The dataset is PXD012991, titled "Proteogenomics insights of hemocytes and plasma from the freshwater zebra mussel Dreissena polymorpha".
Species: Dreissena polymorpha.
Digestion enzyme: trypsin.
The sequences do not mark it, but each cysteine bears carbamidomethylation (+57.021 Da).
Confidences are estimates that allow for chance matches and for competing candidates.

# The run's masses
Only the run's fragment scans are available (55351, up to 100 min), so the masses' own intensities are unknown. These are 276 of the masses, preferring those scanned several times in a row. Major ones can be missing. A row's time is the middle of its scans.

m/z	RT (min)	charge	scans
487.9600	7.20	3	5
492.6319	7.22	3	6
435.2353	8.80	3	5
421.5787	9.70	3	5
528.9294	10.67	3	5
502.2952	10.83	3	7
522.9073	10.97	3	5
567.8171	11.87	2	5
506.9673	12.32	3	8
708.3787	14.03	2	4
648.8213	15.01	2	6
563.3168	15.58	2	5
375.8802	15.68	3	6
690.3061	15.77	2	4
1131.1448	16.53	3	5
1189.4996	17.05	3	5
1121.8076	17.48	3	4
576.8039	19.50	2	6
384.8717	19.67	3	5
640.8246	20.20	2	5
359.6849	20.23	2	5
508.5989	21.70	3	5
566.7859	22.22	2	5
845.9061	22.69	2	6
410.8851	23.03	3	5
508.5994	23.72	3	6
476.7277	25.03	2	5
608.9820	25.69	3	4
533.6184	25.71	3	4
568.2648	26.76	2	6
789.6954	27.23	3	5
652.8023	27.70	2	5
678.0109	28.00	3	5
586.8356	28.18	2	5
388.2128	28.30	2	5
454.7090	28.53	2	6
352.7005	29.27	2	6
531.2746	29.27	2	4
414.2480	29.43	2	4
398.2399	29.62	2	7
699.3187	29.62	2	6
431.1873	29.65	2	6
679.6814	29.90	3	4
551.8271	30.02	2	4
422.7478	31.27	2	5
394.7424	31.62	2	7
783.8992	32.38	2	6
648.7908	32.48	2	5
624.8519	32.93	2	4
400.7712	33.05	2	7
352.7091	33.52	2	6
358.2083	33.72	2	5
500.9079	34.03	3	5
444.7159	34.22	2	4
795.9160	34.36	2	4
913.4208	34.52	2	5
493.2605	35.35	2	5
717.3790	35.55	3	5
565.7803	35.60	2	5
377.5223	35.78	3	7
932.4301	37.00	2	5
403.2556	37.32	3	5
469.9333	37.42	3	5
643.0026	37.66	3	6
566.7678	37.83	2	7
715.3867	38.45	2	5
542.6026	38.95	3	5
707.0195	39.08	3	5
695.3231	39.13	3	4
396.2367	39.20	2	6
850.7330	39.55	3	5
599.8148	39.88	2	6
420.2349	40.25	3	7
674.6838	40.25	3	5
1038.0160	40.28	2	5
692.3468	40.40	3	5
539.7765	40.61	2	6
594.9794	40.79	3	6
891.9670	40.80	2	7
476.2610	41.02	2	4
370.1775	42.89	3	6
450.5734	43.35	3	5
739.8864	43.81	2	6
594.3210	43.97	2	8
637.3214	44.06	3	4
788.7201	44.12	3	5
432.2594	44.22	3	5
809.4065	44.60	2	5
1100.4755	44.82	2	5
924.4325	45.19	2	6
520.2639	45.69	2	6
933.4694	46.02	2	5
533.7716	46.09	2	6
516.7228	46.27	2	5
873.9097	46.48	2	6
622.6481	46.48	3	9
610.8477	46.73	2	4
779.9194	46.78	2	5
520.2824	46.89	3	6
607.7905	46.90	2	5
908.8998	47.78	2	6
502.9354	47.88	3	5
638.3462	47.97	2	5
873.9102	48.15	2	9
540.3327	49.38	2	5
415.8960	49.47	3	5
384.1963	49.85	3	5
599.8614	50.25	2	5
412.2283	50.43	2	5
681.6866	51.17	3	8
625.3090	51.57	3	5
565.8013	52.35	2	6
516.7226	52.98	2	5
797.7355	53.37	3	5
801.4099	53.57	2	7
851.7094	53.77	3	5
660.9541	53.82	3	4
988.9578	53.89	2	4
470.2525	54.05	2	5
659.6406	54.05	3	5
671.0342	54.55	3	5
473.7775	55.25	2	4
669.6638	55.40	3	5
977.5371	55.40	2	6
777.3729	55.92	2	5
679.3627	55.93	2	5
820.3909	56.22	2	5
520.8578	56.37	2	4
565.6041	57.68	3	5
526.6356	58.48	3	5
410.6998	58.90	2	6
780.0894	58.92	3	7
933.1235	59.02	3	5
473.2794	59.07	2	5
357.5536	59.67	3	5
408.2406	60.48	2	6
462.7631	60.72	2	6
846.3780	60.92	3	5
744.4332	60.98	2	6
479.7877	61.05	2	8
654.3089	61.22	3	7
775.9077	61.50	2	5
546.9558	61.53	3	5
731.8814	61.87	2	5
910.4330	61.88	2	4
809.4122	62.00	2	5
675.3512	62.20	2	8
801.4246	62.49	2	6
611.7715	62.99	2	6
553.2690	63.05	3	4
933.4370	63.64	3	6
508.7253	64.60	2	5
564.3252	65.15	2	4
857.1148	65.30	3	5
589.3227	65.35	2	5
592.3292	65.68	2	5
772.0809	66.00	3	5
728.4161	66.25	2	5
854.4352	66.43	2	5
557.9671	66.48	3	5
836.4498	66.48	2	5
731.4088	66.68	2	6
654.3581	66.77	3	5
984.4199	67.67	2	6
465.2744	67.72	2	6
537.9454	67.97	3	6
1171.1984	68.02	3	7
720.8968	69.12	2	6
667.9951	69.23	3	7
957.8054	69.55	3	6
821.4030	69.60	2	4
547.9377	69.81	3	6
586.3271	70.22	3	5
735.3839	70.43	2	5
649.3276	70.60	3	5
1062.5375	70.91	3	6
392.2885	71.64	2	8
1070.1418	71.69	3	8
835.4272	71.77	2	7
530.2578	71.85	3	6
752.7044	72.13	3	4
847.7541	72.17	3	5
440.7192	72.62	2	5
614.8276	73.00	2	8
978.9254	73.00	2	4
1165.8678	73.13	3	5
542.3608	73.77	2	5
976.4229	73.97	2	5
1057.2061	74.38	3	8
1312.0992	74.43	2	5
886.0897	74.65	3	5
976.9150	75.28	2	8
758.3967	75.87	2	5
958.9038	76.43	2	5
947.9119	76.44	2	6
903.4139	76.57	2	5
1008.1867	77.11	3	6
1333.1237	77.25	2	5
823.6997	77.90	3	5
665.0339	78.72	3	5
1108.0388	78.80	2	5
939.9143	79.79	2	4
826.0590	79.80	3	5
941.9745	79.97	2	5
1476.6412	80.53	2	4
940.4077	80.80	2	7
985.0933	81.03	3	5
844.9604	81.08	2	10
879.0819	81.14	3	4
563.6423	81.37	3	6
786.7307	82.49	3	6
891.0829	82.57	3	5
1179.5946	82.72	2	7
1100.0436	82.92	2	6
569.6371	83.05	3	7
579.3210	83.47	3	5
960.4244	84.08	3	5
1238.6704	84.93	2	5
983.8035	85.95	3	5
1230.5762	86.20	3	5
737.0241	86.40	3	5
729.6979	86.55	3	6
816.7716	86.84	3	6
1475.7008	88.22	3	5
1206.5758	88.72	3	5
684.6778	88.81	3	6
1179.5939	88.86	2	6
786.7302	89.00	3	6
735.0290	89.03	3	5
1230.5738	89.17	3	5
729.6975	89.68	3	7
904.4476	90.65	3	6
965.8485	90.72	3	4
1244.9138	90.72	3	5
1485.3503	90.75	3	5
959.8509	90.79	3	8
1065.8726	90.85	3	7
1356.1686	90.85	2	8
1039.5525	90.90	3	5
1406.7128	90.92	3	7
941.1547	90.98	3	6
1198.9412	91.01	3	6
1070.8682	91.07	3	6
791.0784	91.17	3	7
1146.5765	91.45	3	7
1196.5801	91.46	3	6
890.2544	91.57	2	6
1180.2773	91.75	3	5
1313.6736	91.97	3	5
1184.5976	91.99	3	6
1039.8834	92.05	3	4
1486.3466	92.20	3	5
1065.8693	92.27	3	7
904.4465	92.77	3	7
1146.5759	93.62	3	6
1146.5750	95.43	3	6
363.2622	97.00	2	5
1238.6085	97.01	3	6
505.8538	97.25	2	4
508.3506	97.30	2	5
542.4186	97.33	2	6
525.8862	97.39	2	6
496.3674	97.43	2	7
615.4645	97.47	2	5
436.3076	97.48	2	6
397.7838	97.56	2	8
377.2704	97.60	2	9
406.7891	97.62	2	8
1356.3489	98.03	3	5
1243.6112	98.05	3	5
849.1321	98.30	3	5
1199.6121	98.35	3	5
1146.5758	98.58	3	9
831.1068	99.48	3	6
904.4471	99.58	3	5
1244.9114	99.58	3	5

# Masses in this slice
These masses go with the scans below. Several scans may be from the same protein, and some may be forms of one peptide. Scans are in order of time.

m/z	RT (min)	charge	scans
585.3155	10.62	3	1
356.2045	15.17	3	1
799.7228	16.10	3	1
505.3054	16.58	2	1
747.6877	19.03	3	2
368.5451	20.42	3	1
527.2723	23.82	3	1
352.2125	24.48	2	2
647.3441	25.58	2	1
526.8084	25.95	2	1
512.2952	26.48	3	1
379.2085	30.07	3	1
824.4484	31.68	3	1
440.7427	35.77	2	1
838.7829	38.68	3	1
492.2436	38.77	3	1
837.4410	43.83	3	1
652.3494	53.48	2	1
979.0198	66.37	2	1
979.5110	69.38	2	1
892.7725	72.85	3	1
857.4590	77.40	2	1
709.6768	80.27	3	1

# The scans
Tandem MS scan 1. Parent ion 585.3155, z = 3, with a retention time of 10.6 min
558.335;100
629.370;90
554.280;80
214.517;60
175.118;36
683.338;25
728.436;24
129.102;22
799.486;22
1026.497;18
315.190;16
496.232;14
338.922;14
Identified fragments:
175.118: y1
558.335: y5
629.370: y6
315.190: y6++
728.436: y7
799.486: y8
683.338: b6
1026.497: b10
554.280: b11-H2O++
Peptide: KRPADDQGSAVAPSAKR (90%)

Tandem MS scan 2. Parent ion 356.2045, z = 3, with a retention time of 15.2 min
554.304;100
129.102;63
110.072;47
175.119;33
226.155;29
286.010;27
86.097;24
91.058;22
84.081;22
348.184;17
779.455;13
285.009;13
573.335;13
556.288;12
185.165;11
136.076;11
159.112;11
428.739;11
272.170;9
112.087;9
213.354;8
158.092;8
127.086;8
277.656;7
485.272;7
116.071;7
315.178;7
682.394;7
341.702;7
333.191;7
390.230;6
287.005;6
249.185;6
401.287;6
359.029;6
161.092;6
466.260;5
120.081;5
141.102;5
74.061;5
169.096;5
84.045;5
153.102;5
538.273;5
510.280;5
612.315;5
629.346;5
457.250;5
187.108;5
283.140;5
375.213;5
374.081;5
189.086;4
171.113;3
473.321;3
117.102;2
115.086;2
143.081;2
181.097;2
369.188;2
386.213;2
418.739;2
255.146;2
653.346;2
Identified fragments:
175.119: y1
272.170: y2
386.213: y3
457.250: y4
554.304: y5
277.656: y5++
682.394: y6
341.702: y6++
779.455: y7
390.230: y7++
187.108: b2
158.092: y1-NH3
255.146: y2-NH3
369.188: y3-NH3
333.191: y6-NH3++
169.096: b2-H2O
159.112: a2
283.140: internal-PAN
74.061: imm. T
84.081: imm. K-NH3
112.087: imm. R-NH3
Peptide: VSTPKPANPR (99%)

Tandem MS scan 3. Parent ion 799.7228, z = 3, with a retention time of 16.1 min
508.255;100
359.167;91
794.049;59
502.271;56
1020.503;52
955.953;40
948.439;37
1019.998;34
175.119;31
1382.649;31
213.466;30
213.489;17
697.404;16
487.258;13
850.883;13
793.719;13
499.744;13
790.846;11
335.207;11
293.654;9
Identified fragments:
175.119: y1
502.271: y4
508.255: y8++
850.883: y14++
955.953: y16++
1019.998: y17++
359.167: b3
487.258: b4
697.404: b6
1382.649: b12
948.439: b16++
499.744: y8-NH3++
1020.503: b9-NH3
793.719: prec-H2O+++
794.049: prec-NH3+++
Peptide: RSDKPIPENTEDNRQDVNNR (90%)

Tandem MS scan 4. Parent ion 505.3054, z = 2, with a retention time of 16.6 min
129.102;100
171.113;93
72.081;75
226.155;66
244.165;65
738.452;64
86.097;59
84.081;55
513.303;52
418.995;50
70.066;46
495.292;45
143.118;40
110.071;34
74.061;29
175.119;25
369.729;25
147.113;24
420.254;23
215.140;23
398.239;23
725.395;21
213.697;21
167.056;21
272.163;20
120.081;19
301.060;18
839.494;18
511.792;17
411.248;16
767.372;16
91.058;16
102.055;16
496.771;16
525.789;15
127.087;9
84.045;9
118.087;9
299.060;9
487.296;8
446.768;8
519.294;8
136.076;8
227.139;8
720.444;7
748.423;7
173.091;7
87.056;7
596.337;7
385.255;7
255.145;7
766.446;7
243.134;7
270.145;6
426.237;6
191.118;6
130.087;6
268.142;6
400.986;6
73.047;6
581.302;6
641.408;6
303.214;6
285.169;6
Identified fragments:
147.113: y1
244.165: y2
513.303: y5
738.452: y7
369.729: y7++
839.494: y8
420.254: y8++
171.113: b2
272.163: b3
766.446: b8
129.102: y1-H2O
130.087: y1-NH3
226.155: y2-H2O
227.139: y2-NH3
398.239: y4-H2O
495.292: y5-H2O
720.444: y7-H2O
411.248: y8-H2O++
446.768: y9-H2O++
143.118: a2
173.091: internal-AT
270.145: internal-ATP
70.066: imm. P
72.081: imm. V
74.061: imm. T
84.081: imm. K-NH3
Peptide: VATPKPATPK (99%)

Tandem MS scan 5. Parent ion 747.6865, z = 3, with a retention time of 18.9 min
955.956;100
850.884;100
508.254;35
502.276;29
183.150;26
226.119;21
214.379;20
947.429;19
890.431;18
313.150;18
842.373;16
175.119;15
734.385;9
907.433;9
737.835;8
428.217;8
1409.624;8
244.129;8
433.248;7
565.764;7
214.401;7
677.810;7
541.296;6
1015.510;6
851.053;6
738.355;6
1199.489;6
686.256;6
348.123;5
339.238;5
Against scan 3, this peptide measures about 156.11 Da lighter. The peaks in common include scan 3's y1, y4, y8++, y14++ and y16++. Shifted by that mass: scan 3's b6 to 541.296 (b5 here).
Identified fragments:
175.119: y1
502.276: y4
1015.510: y8
508.254: y8++
565.764: y9++
737.835: y12++
850.884: y14++
907.433: y15++
955.956: y16++
428.217: b4
541.296: b5
842.373: y14-NH3++
947.429: y16-NH3++
313.150: b3-H2O
244.129: internal-DK
339.238: internal-KPI
Peptide: SDKPIPENTEDNRQDVNNR (90%)

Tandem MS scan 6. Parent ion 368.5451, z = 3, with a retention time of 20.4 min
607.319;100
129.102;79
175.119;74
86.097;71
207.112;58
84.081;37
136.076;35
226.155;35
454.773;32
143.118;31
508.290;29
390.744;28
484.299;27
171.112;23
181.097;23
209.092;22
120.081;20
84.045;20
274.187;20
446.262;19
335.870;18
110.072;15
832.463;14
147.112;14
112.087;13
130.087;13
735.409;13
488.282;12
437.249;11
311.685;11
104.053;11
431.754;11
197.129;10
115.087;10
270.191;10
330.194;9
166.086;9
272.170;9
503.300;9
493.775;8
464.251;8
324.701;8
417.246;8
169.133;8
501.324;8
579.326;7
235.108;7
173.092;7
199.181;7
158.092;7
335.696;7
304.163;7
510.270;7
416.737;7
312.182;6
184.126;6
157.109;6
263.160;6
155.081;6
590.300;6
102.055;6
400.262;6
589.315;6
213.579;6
Identified fragments:
175.119: y1
510.270: y4
607.319: y5
304.163: y5++
735.409: y6
832.463: y7
416.737: y7++
171.112: b2
157.109: y1-H2O
158.092: y1-NH3
493.775: y9-H2O++
143.118: a2
84.081: imm. K-NH3
112.087: imm. R-NH3
136.076: imm. Y
Peptide: VATPKPATYR (99%)

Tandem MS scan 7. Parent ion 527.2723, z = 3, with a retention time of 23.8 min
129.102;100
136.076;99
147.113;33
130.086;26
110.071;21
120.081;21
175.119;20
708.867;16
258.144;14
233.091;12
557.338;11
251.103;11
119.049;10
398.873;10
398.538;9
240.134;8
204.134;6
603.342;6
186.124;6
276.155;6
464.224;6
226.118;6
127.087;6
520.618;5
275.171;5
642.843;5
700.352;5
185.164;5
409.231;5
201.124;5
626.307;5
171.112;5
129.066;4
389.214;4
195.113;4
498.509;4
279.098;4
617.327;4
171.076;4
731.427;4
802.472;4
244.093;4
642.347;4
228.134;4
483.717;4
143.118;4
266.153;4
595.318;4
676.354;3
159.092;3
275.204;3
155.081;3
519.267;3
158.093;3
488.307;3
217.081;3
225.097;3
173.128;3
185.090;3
Identified fragments:
147.113: y1
276.155: y2
488.307: y4
603.342: y5
731.427: y6
802.472: y7
708.867: y12++
279.098: b2
129.102: y1-H2O
130.086: y1-NH3
258.144: y2-H2O
642.347: y11-H2O++
642.843: y11-NH3++
700.352: y12-NH3++
251.103: a2
136.076: imm. Y
Peptide: YDQENKAKDVLEK (95%)

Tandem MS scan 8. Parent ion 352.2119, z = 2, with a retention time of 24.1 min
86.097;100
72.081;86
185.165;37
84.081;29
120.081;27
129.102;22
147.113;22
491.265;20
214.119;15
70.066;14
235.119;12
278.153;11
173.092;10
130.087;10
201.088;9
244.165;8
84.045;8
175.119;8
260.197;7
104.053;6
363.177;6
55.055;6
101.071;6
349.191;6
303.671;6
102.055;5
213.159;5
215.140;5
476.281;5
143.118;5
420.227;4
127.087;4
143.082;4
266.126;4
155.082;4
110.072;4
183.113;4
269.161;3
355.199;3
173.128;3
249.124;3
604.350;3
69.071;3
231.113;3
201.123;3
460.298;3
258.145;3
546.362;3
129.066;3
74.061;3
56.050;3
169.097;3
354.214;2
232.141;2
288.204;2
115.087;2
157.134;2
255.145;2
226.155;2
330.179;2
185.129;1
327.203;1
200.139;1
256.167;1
Identified fragments:
147.113: y1
278.153: y2
349.191: y3
420.227: y4
491.265: y5
604.350: y6
213.159: b2
129.102: y1-H2O
130.087: y1-NH3
185.165: a2
115.087: internal-AA-CO
143.082: internal-AA
157.134: internal-IA-CO
185.129: internal-IA
214.119: internal-AAA
256.167: internal-IAA
327.203: internal-IAAA
72.081: imm. V
84.081: imm. K-NH3
86.097: imm. L/I
104.053: imm. M
Peptide: VIAAAMK (99%)

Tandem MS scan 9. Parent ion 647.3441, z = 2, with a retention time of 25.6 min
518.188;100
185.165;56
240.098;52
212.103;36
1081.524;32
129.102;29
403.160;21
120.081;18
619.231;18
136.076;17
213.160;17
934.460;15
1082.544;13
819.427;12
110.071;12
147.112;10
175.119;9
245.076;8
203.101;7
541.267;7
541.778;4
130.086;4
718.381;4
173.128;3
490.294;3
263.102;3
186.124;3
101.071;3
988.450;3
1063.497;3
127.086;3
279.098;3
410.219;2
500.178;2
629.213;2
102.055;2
Identified fragments:
147.112: y1
490.294: y5
718.381: y7
819.427: y8
410.219: y8++
934.460: y9
1081.524: y10
541.267: y10++
213.160: b2
129.102: y1-H2O
130.086: y1-NH3
185.165: a2
120.081: imm. F
Peptide: VIFDTNNSAGKK (99%)

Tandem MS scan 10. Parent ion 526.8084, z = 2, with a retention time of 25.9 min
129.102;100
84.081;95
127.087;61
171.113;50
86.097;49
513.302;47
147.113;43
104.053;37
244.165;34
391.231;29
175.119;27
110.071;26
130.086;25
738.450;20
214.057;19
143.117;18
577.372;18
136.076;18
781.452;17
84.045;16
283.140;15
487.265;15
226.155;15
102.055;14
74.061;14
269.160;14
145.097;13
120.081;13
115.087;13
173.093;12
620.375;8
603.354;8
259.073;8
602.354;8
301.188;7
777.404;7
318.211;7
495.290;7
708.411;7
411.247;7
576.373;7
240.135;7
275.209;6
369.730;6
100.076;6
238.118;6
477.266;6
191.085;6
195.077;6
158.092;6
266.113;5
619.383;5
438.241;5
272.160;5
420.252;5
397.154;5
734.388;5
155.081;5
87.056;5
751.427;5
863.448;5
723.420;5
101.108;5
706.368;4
Relative to scan 4, this peptide measures about 43.01 Da heavier. Shared peaks include that scan's b2, b3, y1, y2 and y5. Moved by the same mass, divided by the ion's charge: that scan's y7 to 781.452, y7++ to 391.231.
Identified fragments:
147.113: y1
244.165: y2
513.302: y5
781.452: y7
391.231: y7++
171.113: b2
272.160: b3
708.411: b7
129.102: y1-H2O
130.086: y1-NH3
226.155: y2-H2O
495.290: y5-H2O
143.117: a2
74.061: imm. T
84.081: imm. K-NH3
101.108: imm. K
Peptide: VATPK[Carbamyl]PATPK (90%)

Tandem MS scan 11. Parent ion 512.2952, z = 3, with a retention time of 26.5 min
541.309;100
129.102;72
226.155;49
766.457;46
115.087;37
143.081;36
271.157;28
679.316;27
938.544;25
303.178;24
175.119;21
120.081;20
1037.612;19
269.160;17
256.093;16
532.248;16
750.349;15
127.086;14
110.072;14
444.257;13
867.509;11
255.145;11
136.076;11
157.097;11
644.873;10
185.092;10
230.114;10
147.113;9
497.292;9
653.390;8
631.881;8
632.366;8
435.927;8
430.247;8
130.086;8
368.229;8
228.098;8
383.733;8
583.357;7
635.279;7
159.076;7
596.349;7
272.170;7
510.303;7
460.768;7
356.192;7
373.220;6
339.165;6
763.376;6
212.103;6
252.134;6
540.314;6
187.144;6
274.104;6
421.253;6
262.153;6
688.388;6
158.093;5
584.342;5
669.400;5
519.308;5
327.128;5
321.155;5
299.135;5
Identified fragments:
175.119: y1
272.170: y2
373.220: y3
444.257: y4
541.309: y5
271.157: y5++
669.400: y6
766.457: y7
383.733: y7++
867.509: y8
938.544: y9
1037.612: y10
519.308: y10++
653.390: y12++
435.927: y12+++
143.081: b2
230.114: b3
158.093: y1-NH3
255.145: y2-NH3
356.192: y3-NH3
262.153: y5-H2O++
460.768: y9-H2O++
510.303: y10-H2O++
596.349: y11-NH3++
644.873: y12-NH3++
688.388: y13-NH3++
212.103: b3-H2O
115.087: a2
157.097: internal-SP-CO
159.076: internal-AS
185.092: internal-SP
226.155: internal-PK
269.160: internal-PK[Carbamyl]
368.229: internal-PK[Carbamyl]V
540.314: internal-PK[Carbamyl]VAT
Peptide: AASPK[Carbamyl]VATPKPATPR (80%); or none of these (20%)

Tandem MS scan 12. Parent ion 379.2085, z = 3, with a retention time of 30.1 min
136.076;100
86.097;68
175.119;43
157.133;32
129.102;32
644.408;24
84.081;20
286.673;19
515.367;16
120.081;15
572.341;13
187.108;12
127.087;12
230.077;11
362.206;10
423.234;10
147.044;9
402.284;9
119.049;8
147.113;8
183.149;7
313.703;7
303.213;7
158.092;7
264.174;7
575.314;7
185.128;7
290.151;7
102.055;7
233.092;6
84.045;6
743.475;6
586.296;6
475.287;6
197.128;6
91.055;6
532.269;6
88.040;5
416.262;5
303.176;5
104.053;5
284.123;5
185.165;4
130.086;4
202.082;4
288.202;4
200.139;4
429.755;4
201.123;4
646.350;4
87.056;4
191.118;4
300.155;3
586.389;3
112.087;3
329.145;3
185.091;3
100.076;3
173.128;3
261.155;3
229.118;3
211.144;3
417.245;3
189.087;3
Identified fragments:
175.119: y1
303.213: y2
402.284: y3
515.367: y4
644.408: y5
743.475: y6
429.755: y7++
158.092: y1-NH3
313.703: y5-H2O++
201.123: internal-VE-CO
202.082: internal-ND-CO
229.118: internal-VE
230.077: internal-ND
329.145: internal-NDV
84.045: imm. E-H2O
84.081: imm. K-NH3
86.097: imm. L/I
87.056: imm. N
88.040: imm. D
102.055: imm. E
112.087: imm. R-NH3
136.076: imm. Y
Peptide: YNDVELVKR (99%)

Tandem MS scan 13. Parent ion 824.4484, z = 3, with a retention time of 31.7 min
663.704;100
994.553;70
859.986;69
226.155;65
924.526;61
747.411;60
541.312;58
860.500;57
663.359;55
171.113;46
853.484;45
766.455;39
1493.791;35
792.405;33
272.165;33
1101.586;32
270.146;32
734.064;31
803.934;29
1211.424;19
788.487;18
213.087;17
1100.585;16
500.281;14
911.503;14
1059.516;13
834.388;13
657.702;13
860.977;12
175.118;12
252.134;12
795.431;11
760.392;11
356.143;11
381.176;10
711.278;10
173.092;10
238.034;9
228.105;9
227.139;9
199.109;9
Identified fragments:
175.118: y1
541.312: y5
766.455: y7
853.484: y8
924.526: y9
663.359: y13++
1493.791: y15
747.411: y15++
859.986: y17++
994.553: y20++
734.064: y22+++
171.113: b2
272.165: b3
1100.585: b23++
173.092: internal-AT
199.109: internal-TP
213.087: internal-PD
226.155: internal-PK
252.134: internal-ATP-H2O
270.146: internal-ATP
381.176: internal-PDPA
Peptide: VATPDPATPKPASTNVASPKPATPR (99%)

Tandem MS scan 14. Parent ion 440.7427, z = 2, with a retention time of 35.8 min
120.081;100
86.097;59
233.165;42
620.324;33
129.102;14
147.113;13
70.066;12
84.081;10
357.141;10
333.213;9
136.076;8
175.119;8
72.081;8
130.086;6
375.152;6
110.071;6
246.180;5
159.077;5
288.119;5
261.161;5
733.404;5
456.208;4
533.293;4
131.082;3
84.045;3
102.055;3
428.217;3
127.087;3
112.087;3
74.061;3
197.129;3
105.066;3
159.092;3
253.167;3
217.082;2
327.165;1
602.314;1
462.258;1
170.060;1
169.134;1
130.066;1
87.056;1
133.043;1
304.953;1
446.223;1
Identified fragments:
147.113: y1
246.180: y2
333.213: y3
462.258: y4
533.293: y5
620.324: y6
733.404: y7
261.161: b2
129.102: y1-H2O
130.086: y1-NH3
602.314: y6-H2O
233.165: a2
131.082: internal-SA-CO
159.077: internal-SA
217.082: internal-ES
288.119: internal-SAE
375.152: internal-SAES
72.081: imm. V
84.045: imm. E-H2O
84.081: imm. K-NH3
86.097: imm. L/I
102.055: imm. E
120.081: imm. F
Peptide: FLSAESVK (99%)

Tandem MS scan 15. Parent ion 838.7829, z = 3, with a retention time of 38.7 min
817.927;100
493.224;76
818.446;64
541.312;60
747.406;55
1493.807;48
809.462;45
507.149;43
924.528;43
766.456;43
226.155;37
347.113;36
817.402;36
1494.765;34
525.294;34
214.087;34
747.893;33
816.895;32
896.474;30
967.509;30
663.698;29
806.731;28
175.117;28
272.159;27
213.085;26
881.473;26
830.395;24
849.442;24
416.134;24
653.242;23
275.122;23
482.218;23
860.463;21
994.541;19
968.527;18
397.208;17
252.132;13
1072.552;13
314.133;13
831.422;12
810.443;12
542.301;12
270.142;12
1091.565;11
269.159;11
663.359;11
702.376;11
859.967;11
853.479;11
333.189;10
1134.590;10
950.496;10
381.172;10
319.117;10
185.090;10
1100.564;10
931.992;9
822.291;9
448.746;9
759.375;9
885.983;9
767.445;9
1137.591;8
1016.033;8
Compared with scan 13, this peptide measures about 43.00 Da heavier. Recurring here: that scan's y1, y5, y7, y8, y9, y13++, y15 and y15++. Shifted by that mass, divided by the ion's charge: that scan's y17++ to 881.473, y20++ to 1016.033.
Identified fragments:
175.117: y1
541.312: y5
766.456: y7
853.479: y8
924.528: y9
663.359: y13++
1493.807: y15
747.406: y15++
881.473: y17++
931.992: y18++
967.509: y19++
1016.033: y20++
272.159: b3
831.422: b17++
1100.564: b11-H2O
252.132: internal-ATP-H2O
270.142: internal-ATP
314.133: internal-TPD
381.172: internal-PDPA
482.218: internal-PDPAT
Peptide: VATPDPATPK[Carbamyl]PASTNVASPKPATPR (85%); or none of these (15%)

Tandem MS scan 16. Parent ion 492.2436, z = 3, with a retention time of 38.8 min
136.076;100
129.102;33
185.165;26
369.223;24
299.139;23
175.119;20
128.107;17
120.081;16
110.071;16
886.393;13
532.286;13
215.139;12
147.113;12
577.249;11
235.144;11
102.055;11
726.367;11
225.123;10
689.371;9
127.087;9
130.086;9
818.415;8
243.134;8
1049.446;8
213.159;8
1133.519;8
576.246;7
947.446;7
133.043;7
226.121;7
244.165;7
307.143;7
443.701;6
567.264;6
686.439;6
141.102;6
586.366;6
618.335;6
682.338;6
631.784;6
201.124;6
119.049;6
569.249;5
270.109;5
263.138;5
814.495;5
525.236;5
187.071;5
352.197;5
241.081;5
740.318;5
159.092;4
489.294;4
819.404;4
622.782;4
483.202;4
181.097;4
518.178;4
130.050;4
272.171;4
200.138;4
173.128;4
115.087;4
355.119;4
Identified fragments:
147.113: y1
489.294: y3
618.335: y4
689.371: y5
818.415: y6
1133.519: y9
567.264: y9++
631.784: y10++
213.159: b2
129.102: y1-H2O
130.086: y1-NH3
622.782: y10-H2O++
185.165: a2
102.055: imm. E
159.092: imm. W
Peptide: VLEGEEEAERWK (99%)
Probable second peptide in the scan: YYVYCGHYPPR, charge 3, m/z 492.22; its peaks: y1 175.119, y2 272.171, y3 369.223, y4 532.286, y6 726.367, y7 886.393

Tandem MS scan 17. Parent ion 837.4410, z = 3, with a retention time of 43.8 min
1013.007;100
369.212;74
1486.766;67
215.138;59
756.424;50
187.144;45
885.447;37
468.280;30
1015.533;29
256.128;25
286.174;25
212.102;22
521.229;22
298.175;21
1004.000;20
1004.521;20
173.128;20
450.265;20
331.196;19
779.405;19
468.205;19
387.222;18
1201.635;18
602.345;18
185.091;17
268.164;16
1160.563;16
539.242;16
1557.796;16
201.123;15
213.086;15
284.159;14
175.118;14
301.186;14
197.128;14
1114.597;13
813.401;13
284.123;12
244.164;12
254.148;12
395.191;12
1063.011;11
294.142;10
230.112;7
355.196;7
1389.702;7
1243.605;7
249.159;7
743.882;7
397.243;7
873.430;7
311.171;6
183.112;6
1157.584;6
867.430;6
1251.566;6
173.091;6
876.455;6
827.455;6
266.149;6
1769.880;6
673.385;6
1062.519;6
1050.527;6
Identified fragments:
244.164: y2
331.196: y3
756.424: y7
827.455: y8
1015.533: y10
1114.597: y11
1201.635: y12
1389.702: y14
1486.766: y15
743.882: y15++
1557.796: y16
779.405: y16++
1769.880: y18
885.447: y18++
1013.007: y21++
215.138: b2
286.174: b3
387.222: b4
1004.000: y21-H2O++
197.128: b2-H2O
268.164: b3-H2O
369.212: b4-H2O
468.280: b5-H2O
187.144: a2
173.091: internal-AT
173.128: internal-TV-CO
183.112: internal-TV-H2O
185.091: internal-PS
201.123: internal-TV
213.086: internal-PD
254.148: internal-VPG
256.128: internal-PGT
284.123: internal-PDA
298.175: internal-TVP
355.196: internal-TVPG
468.205: internal-PGTPD
539.242: internal-PGTPDA
Peptide: TLATVPGTPDAPSTSVSTAPAEKSPK (99%)

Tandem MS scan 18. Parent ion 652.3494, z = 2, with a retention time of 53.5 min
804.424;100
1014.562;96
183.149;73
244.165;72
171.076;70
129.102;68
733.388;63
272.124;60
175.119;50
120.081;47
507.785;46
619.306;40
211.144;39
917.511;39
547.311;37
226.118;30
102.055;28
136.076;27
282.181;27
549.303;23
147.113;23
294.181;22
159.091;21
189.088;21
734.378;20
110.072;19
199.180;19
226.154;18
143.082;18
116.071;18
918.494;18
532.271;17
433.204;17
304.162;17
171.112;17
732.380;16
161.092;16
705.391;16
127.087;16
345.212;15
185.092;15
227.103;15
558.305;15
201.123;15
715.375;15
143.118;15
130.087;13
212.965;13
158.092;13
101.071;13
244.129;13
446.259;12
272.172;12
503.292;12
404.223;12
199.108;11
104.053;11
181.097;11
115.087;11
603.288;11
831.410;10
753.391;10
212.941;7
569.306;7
Identified fragments:
147.113: y1
244.165: y2
345.212: y3
446.259: y4
547.311: y5
733.388: y6
804.424: y7
917.511: y8
1014.562: y9
507.785: y9++
558.305: y10++
189.088: b2
129.102: y1-H2O
130.087: y1-NH3
226.154: y2-H2O
715.375: y6-H2O
549.303: y10-H2O++
171.076: b2-H2O
272.124: b3-H2O
161.092: a2
171.112: internal-TP-CO
181.097: internal-TP-H2O
183.149: internal-PL-CO
199.108: internal-TP
211.144: internal-PL
282.181: internal-PLA
569.306: internal-PLAWT
159.091: imm. W
Peptide: STTPLAWTTTPK (99%)

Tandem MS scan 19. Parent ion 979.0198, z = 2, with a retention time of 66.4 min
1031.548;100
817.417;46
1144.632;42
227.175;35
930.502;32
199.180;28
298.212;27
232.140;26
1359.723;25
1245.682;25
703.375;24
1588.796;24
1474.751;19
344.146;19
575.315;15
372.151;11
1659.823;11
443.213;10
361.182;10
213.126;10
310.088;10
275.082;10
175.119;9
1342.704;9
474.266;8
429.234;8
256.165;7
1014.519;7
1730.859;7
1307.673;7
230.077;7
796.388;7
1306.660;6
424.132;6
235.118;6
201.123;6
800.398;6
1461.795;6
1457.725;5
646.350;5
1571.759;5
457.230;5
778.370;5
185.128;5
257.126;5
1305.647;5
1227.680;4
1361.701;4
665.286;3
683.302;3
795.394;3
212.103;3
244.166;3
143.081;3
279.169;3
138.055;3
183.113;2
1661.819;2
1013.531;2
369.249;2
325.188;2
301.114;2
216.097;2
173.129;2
Identified fragments:
175.119: y1
232.140: y2
361.182: y3
474.266: y4
575.315: y5
646.350: y6
703.375: y7
817.417: y8
930.502: y9
1031.548: y10
1144.632: y11
1245.682: y12
1359.723: y13
1474.751: y14
1588.796: y15
1659.823: y16
1730.859: y17
227.175: b2
298.212: b3
369.249: b4
1013.531: y10-H2O
1014.519: y10-NH3
1227.680: y12-H2O
1342.704: y13-NH3
1457.725: y14-NH3
1571.759: y15-NH3
795.394: b8-H2O
796.388: b8-NH3
199.180: a2
143.081: internal-AA
185.128: internal-LA
216.097: internal-NT
230.077: internal-ND
256.165: internal-LAA
257.126: internal-AAN
301.114: internal-AND
372.151: internal-AAND
Peptide: LLAANDNTITLNGATLEGR (99%)

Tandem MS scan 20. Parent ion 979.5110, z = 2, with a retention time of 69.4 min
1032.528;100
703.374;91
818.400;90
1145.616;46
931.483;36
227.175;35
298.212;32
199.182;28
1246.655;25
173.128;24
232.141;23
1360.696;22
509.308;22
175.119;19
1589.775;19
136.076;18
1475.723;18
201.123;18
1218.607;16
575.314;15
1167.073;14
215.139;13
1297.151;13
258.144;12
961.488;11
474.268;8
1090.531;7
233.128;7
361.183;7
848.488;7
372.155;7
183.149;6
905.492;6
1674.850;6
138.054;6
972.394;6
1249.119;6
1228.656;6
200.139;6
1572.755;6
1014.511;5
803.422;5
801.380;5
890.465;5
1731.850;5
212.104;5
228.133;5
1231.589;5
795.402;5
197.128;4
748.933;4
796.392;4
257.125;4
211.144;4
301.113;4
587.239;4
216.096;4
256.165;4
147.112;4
Relative to scan 19, this peptide measures about 0.98 Da heavier. The peaks in common include scan 19's b2, b3, y1, y2, y3, y4, y5 and y7. Moved by the same mass: that scan's y8 to 818.400, y9 to 931.483, y10 to 1032.528, y11 to 1145.616, y12 to 1246.655.
Identified fragments:
175.119: y1
232.141: y2
361.183: y3
474.268: y4
575.314: y5
703.374: y7
818.400: y8
931.483: y9
1032.528: y10
1145.616: y11
1246.655: y12
1360.696: y13
1475.723: y14
1589.775: y15
1731.850: y17
227.175: b2
298.212: b3
801.380: y8-NH3
1014.511: y10-H2O
1228.656: y12-H2O
1572.755: y15-NH3
199.182: a2
197.128: internal-TI-H2O
215.139: internal-TI
216.096: internal-NT
256.165: internal-LAA
257.125: internal-AAN
301.113: internal-AND
Peptide: LLAANDNTITLN[Deamidated]GATLEGR (99%)

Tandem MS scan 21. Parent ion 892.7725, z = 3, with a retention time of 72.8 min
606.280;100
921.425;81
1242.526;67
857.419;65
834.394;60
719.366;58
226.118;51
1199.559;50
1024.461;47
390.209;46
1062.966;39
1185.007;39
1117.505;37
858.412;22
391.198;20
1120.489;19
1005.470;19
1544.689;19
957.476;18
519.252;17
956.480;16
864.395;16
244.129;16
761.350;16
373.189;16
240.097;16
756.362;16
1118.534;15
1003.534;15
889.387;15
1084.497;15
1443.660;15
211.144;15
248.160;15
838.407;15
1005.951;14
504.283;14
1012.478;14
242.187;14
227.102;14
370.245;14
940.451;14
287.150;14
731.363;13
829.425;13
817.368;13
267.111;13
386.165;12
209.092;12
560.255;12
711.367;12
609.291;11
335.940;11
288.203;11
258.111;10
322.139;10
Identified fragments:
248.160: y2
609.291: y5
756.362: y6
857.419: y7
956.480: y8
1199.559: y10
1443.660: y12
1544.689: y13
957.476: y16++
244.129: b2
391.198: b3
504.283: b4
226.118: b2-H2O
227.102: b2-NH3
373.189: b3-H2O
370.245: internal-QIK
386.165: internal-QEQ
Peptide: DKFLQEQIKTEDGWVTFETMTK picked at isotope +2 (75%); or DKFLQ[Deamidated]EQIKTEDGWVTFETMTK picked at isotope +1 (15%); or DKFLQEQ[Deamidated]IKTEDGWVTFETMTK picked at isotope +1 (5%)
A deamidated peptide is hard to tell from a heavier isotope of the unmodified one.

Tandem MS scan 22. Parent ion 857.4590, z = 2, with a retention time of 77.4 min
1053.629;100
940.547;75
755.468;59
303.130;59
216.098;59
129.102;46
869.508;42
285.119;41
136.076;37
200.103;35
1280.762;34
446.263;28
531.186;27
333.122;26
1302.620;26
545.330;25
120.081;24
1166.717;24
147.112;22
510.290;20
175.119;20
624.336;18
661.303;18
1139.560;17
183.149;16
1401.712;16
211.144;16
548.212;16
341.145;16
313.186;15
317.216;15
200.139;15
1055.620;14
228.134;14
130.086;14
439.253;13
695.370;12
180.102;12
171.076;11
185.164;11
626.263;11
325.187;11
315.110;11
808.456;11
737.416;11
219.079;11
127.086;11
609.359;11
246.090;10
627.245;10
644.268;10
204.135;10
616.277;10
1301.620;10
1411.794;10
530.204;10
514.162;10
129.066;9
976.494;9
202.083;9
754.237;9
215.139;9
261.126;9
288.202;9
Identified fragments:
147.112: y1
317.216: y3
446.263: y4
545.330: y5
755.468: y7
869.508: y8
940.547: y9
1053.629: y10
1166.717: y11
1280.762: y12
1411.794: y13
216.098: b2
303.130: b3
548.212: b5
661.303: b6
129.102: y1-H2O
130.086: y1-NH3
285.119: b3-H2O
530.204: b5-H2O
531.186: b5-NH3
644.268: b6-NH3
183.149: internal-PI-CO
200.139: internal-NI-CO
202.083: internal-NS
211.144: internal-PI
219.079: internal-SM
228.134: internal-NI
246.090: internal-MN
315.110: internal-NSM-H2O
325.187: internal-NPI
333.122: internal-NSM
439.253: internal-PIVE
510.290: internal-PIVEA
609.359: internal-PIVEAV
Peptide: TNSMNILANPIVEAVK (90%)

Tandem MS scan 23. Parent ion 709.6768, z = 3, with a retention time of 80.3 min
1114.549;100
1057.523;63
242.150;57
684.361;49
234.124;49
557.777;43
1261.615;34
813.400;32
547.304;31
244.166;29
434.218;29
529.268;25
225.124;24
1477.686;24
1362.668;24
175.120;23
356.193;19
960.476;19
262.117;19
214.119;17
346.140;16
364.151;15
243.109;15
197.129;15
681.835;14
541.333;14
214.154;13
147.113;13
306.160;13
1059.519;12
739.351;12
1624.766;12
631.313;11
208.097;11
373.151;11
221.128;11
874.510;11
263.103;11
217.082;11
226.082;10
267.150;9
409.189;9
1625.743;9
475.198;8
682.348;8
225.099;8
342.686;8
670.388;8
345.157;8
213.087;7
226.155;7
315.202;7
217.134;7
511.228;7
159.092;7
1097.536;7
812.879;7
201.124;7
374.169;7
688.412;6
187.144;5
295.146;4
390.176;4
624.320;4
Identified fragments:
175.120: y1
306.160: y2
434.218: y3
547.304: y4
684.361: y5
342.686: y5++
813.400: y6
960.476: y7
1057.523: y8
529.268: y8++
1114.549: y9
557.777: y9++
1261.615: y10
631.313: y10++
1362.668: y11
681.835: y11++
1477.686: y12
739.351: y12++
1624.766: y13
812.879: y13++
242.150: b2
356.193: b3
1097.536: y9-NH3
225.124: b2-NH3
214.154: a2
217.082: internal-DT
234.124: internal-NF-CO
243.109: internal-QN
262.117: internal-NF
263.103: internal-FD
267.150: internal-FF-CO
295.146: internal-FF
346.140: internal-FDT-H2O
364.151: internal-FDT
374.169: internal-PFE
390.176: internal-QNF
409.189: internal-NFF
511.228: internal-PFEH
Peptide: IQNFFDTFGPFEHIQMR (99%)

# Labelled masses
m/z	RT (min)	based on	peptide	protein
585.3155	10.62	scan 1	KRPADDQGSAVAPSAKR	FHA domain-containing protein (A0A9D3YWY0)
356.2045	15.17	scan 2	VSTPKPANPR	FHA domain-containing protein (A0A9D3YWY0)
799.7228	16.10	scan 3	RSDKPIPENTEDNRQDVNNR	Uncharacterized protein (A0A9D4DK61)
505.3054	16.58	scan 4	VATPKPATPK	FHA domain-containing protein (A0A9D3YWY0)
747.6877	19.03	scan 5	SDKPIPENTEDNRQDVNNR	Uncharacterized protein (A0A9D4DK61)
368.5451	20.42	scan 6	VATPKPATYR	FHA domain-containing protein (A0A9D3YWY0)
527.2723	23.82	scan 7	YDQENKAKDVLEK	Uncharacterized protein (A0A9D4DK61)
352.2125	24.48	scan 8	VIAAAMK	Uncharacterized protein (A0A9D4DK61)
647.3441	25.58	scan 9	VIFDTNNSAGKK	FHA domain-containing protein (A0A9D3YWY0)
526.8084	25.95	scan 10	VATPK[Carbamyl]PATPK	FHA domain-containing protein (A0A9D3YWY0)
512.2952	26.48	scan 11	AASPK[Carbamyl]VATPKPATPR (uncertain)	FHA domain-containing protein (A0A9D3YWY0), if the peptide is right
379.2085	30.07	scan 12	YNDVELVKR	Uncharacterized protein (A0A9D4DK61)
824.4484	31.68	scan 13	VATPDPATPKPASTNVASPKPATPR	FHA domain-containing protein (A0A9D3YWY0)
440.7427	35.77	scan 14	FLSAESVK	Uncharacterized protein (A0A9D4DK61)
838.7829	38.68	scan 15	VATPDPATPK[Carbamyl]PASTNVASPKPATPR	FHA domain-containing protein (A0A9D3YWY0)
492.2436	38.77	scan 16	VLEGEEEAERWK	Uncharacterized protein (A0A9D4DK61)
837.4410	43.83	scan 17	TLATVPGTPDAPSTSVSTAPAEKSPK	FHA domain-containing protein (A0A9D3YWY0)
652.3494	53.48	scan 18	STTPLAWTTTPK	FHA domain-containing protein (A0A9D3YWY0)
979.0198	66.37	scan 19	LLAANDNTITLNGATLEGR	Uncharacterized protein (A0A9D4DK61)
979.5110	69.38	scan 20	LLAANDNTITLN[Deamidated]GATLEGR	Uncharacterized protein (A0A9D4DK61)
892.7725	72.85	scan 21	DKFLQEQIKTEDGWVTFETMTK picked at isotope +2 (uncertain)	Uncharacterized protein (A0A9D4DK61)
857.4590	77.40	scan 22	TNSMNILANPIVEAVK	FHA domain-containing protein (A0A9D3YWY0)
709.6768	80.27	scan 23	IQNFFDTFGPFEHIQMR	Uncharacterized protein (A0A9D4DK61)

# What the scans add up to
- Scans 1, 2, 4, 6, 9, 10, 13, 15, 17, 18 and 22: 9 peptides of FHA domain-containing protein (DPMN_065973, A0A9D3YWY0). These scans cover residues 219-234, 275-284, 365-374, 380-389, 395-419, 444-467, 486-502 and 577-602 of its 1868 residues. Scan 11 may belong here too.
- Scans 3, 5, 7, 8, 12, 14, 16, 19, 20, 21 and 23: 10 peptides of Uncharacterized protein (DPMN_185310, A0A9D4DK61). These scans cover residues 243-264, 277-283, 302-321, 337-353, 377-393 and 483-526 of its 604 residues.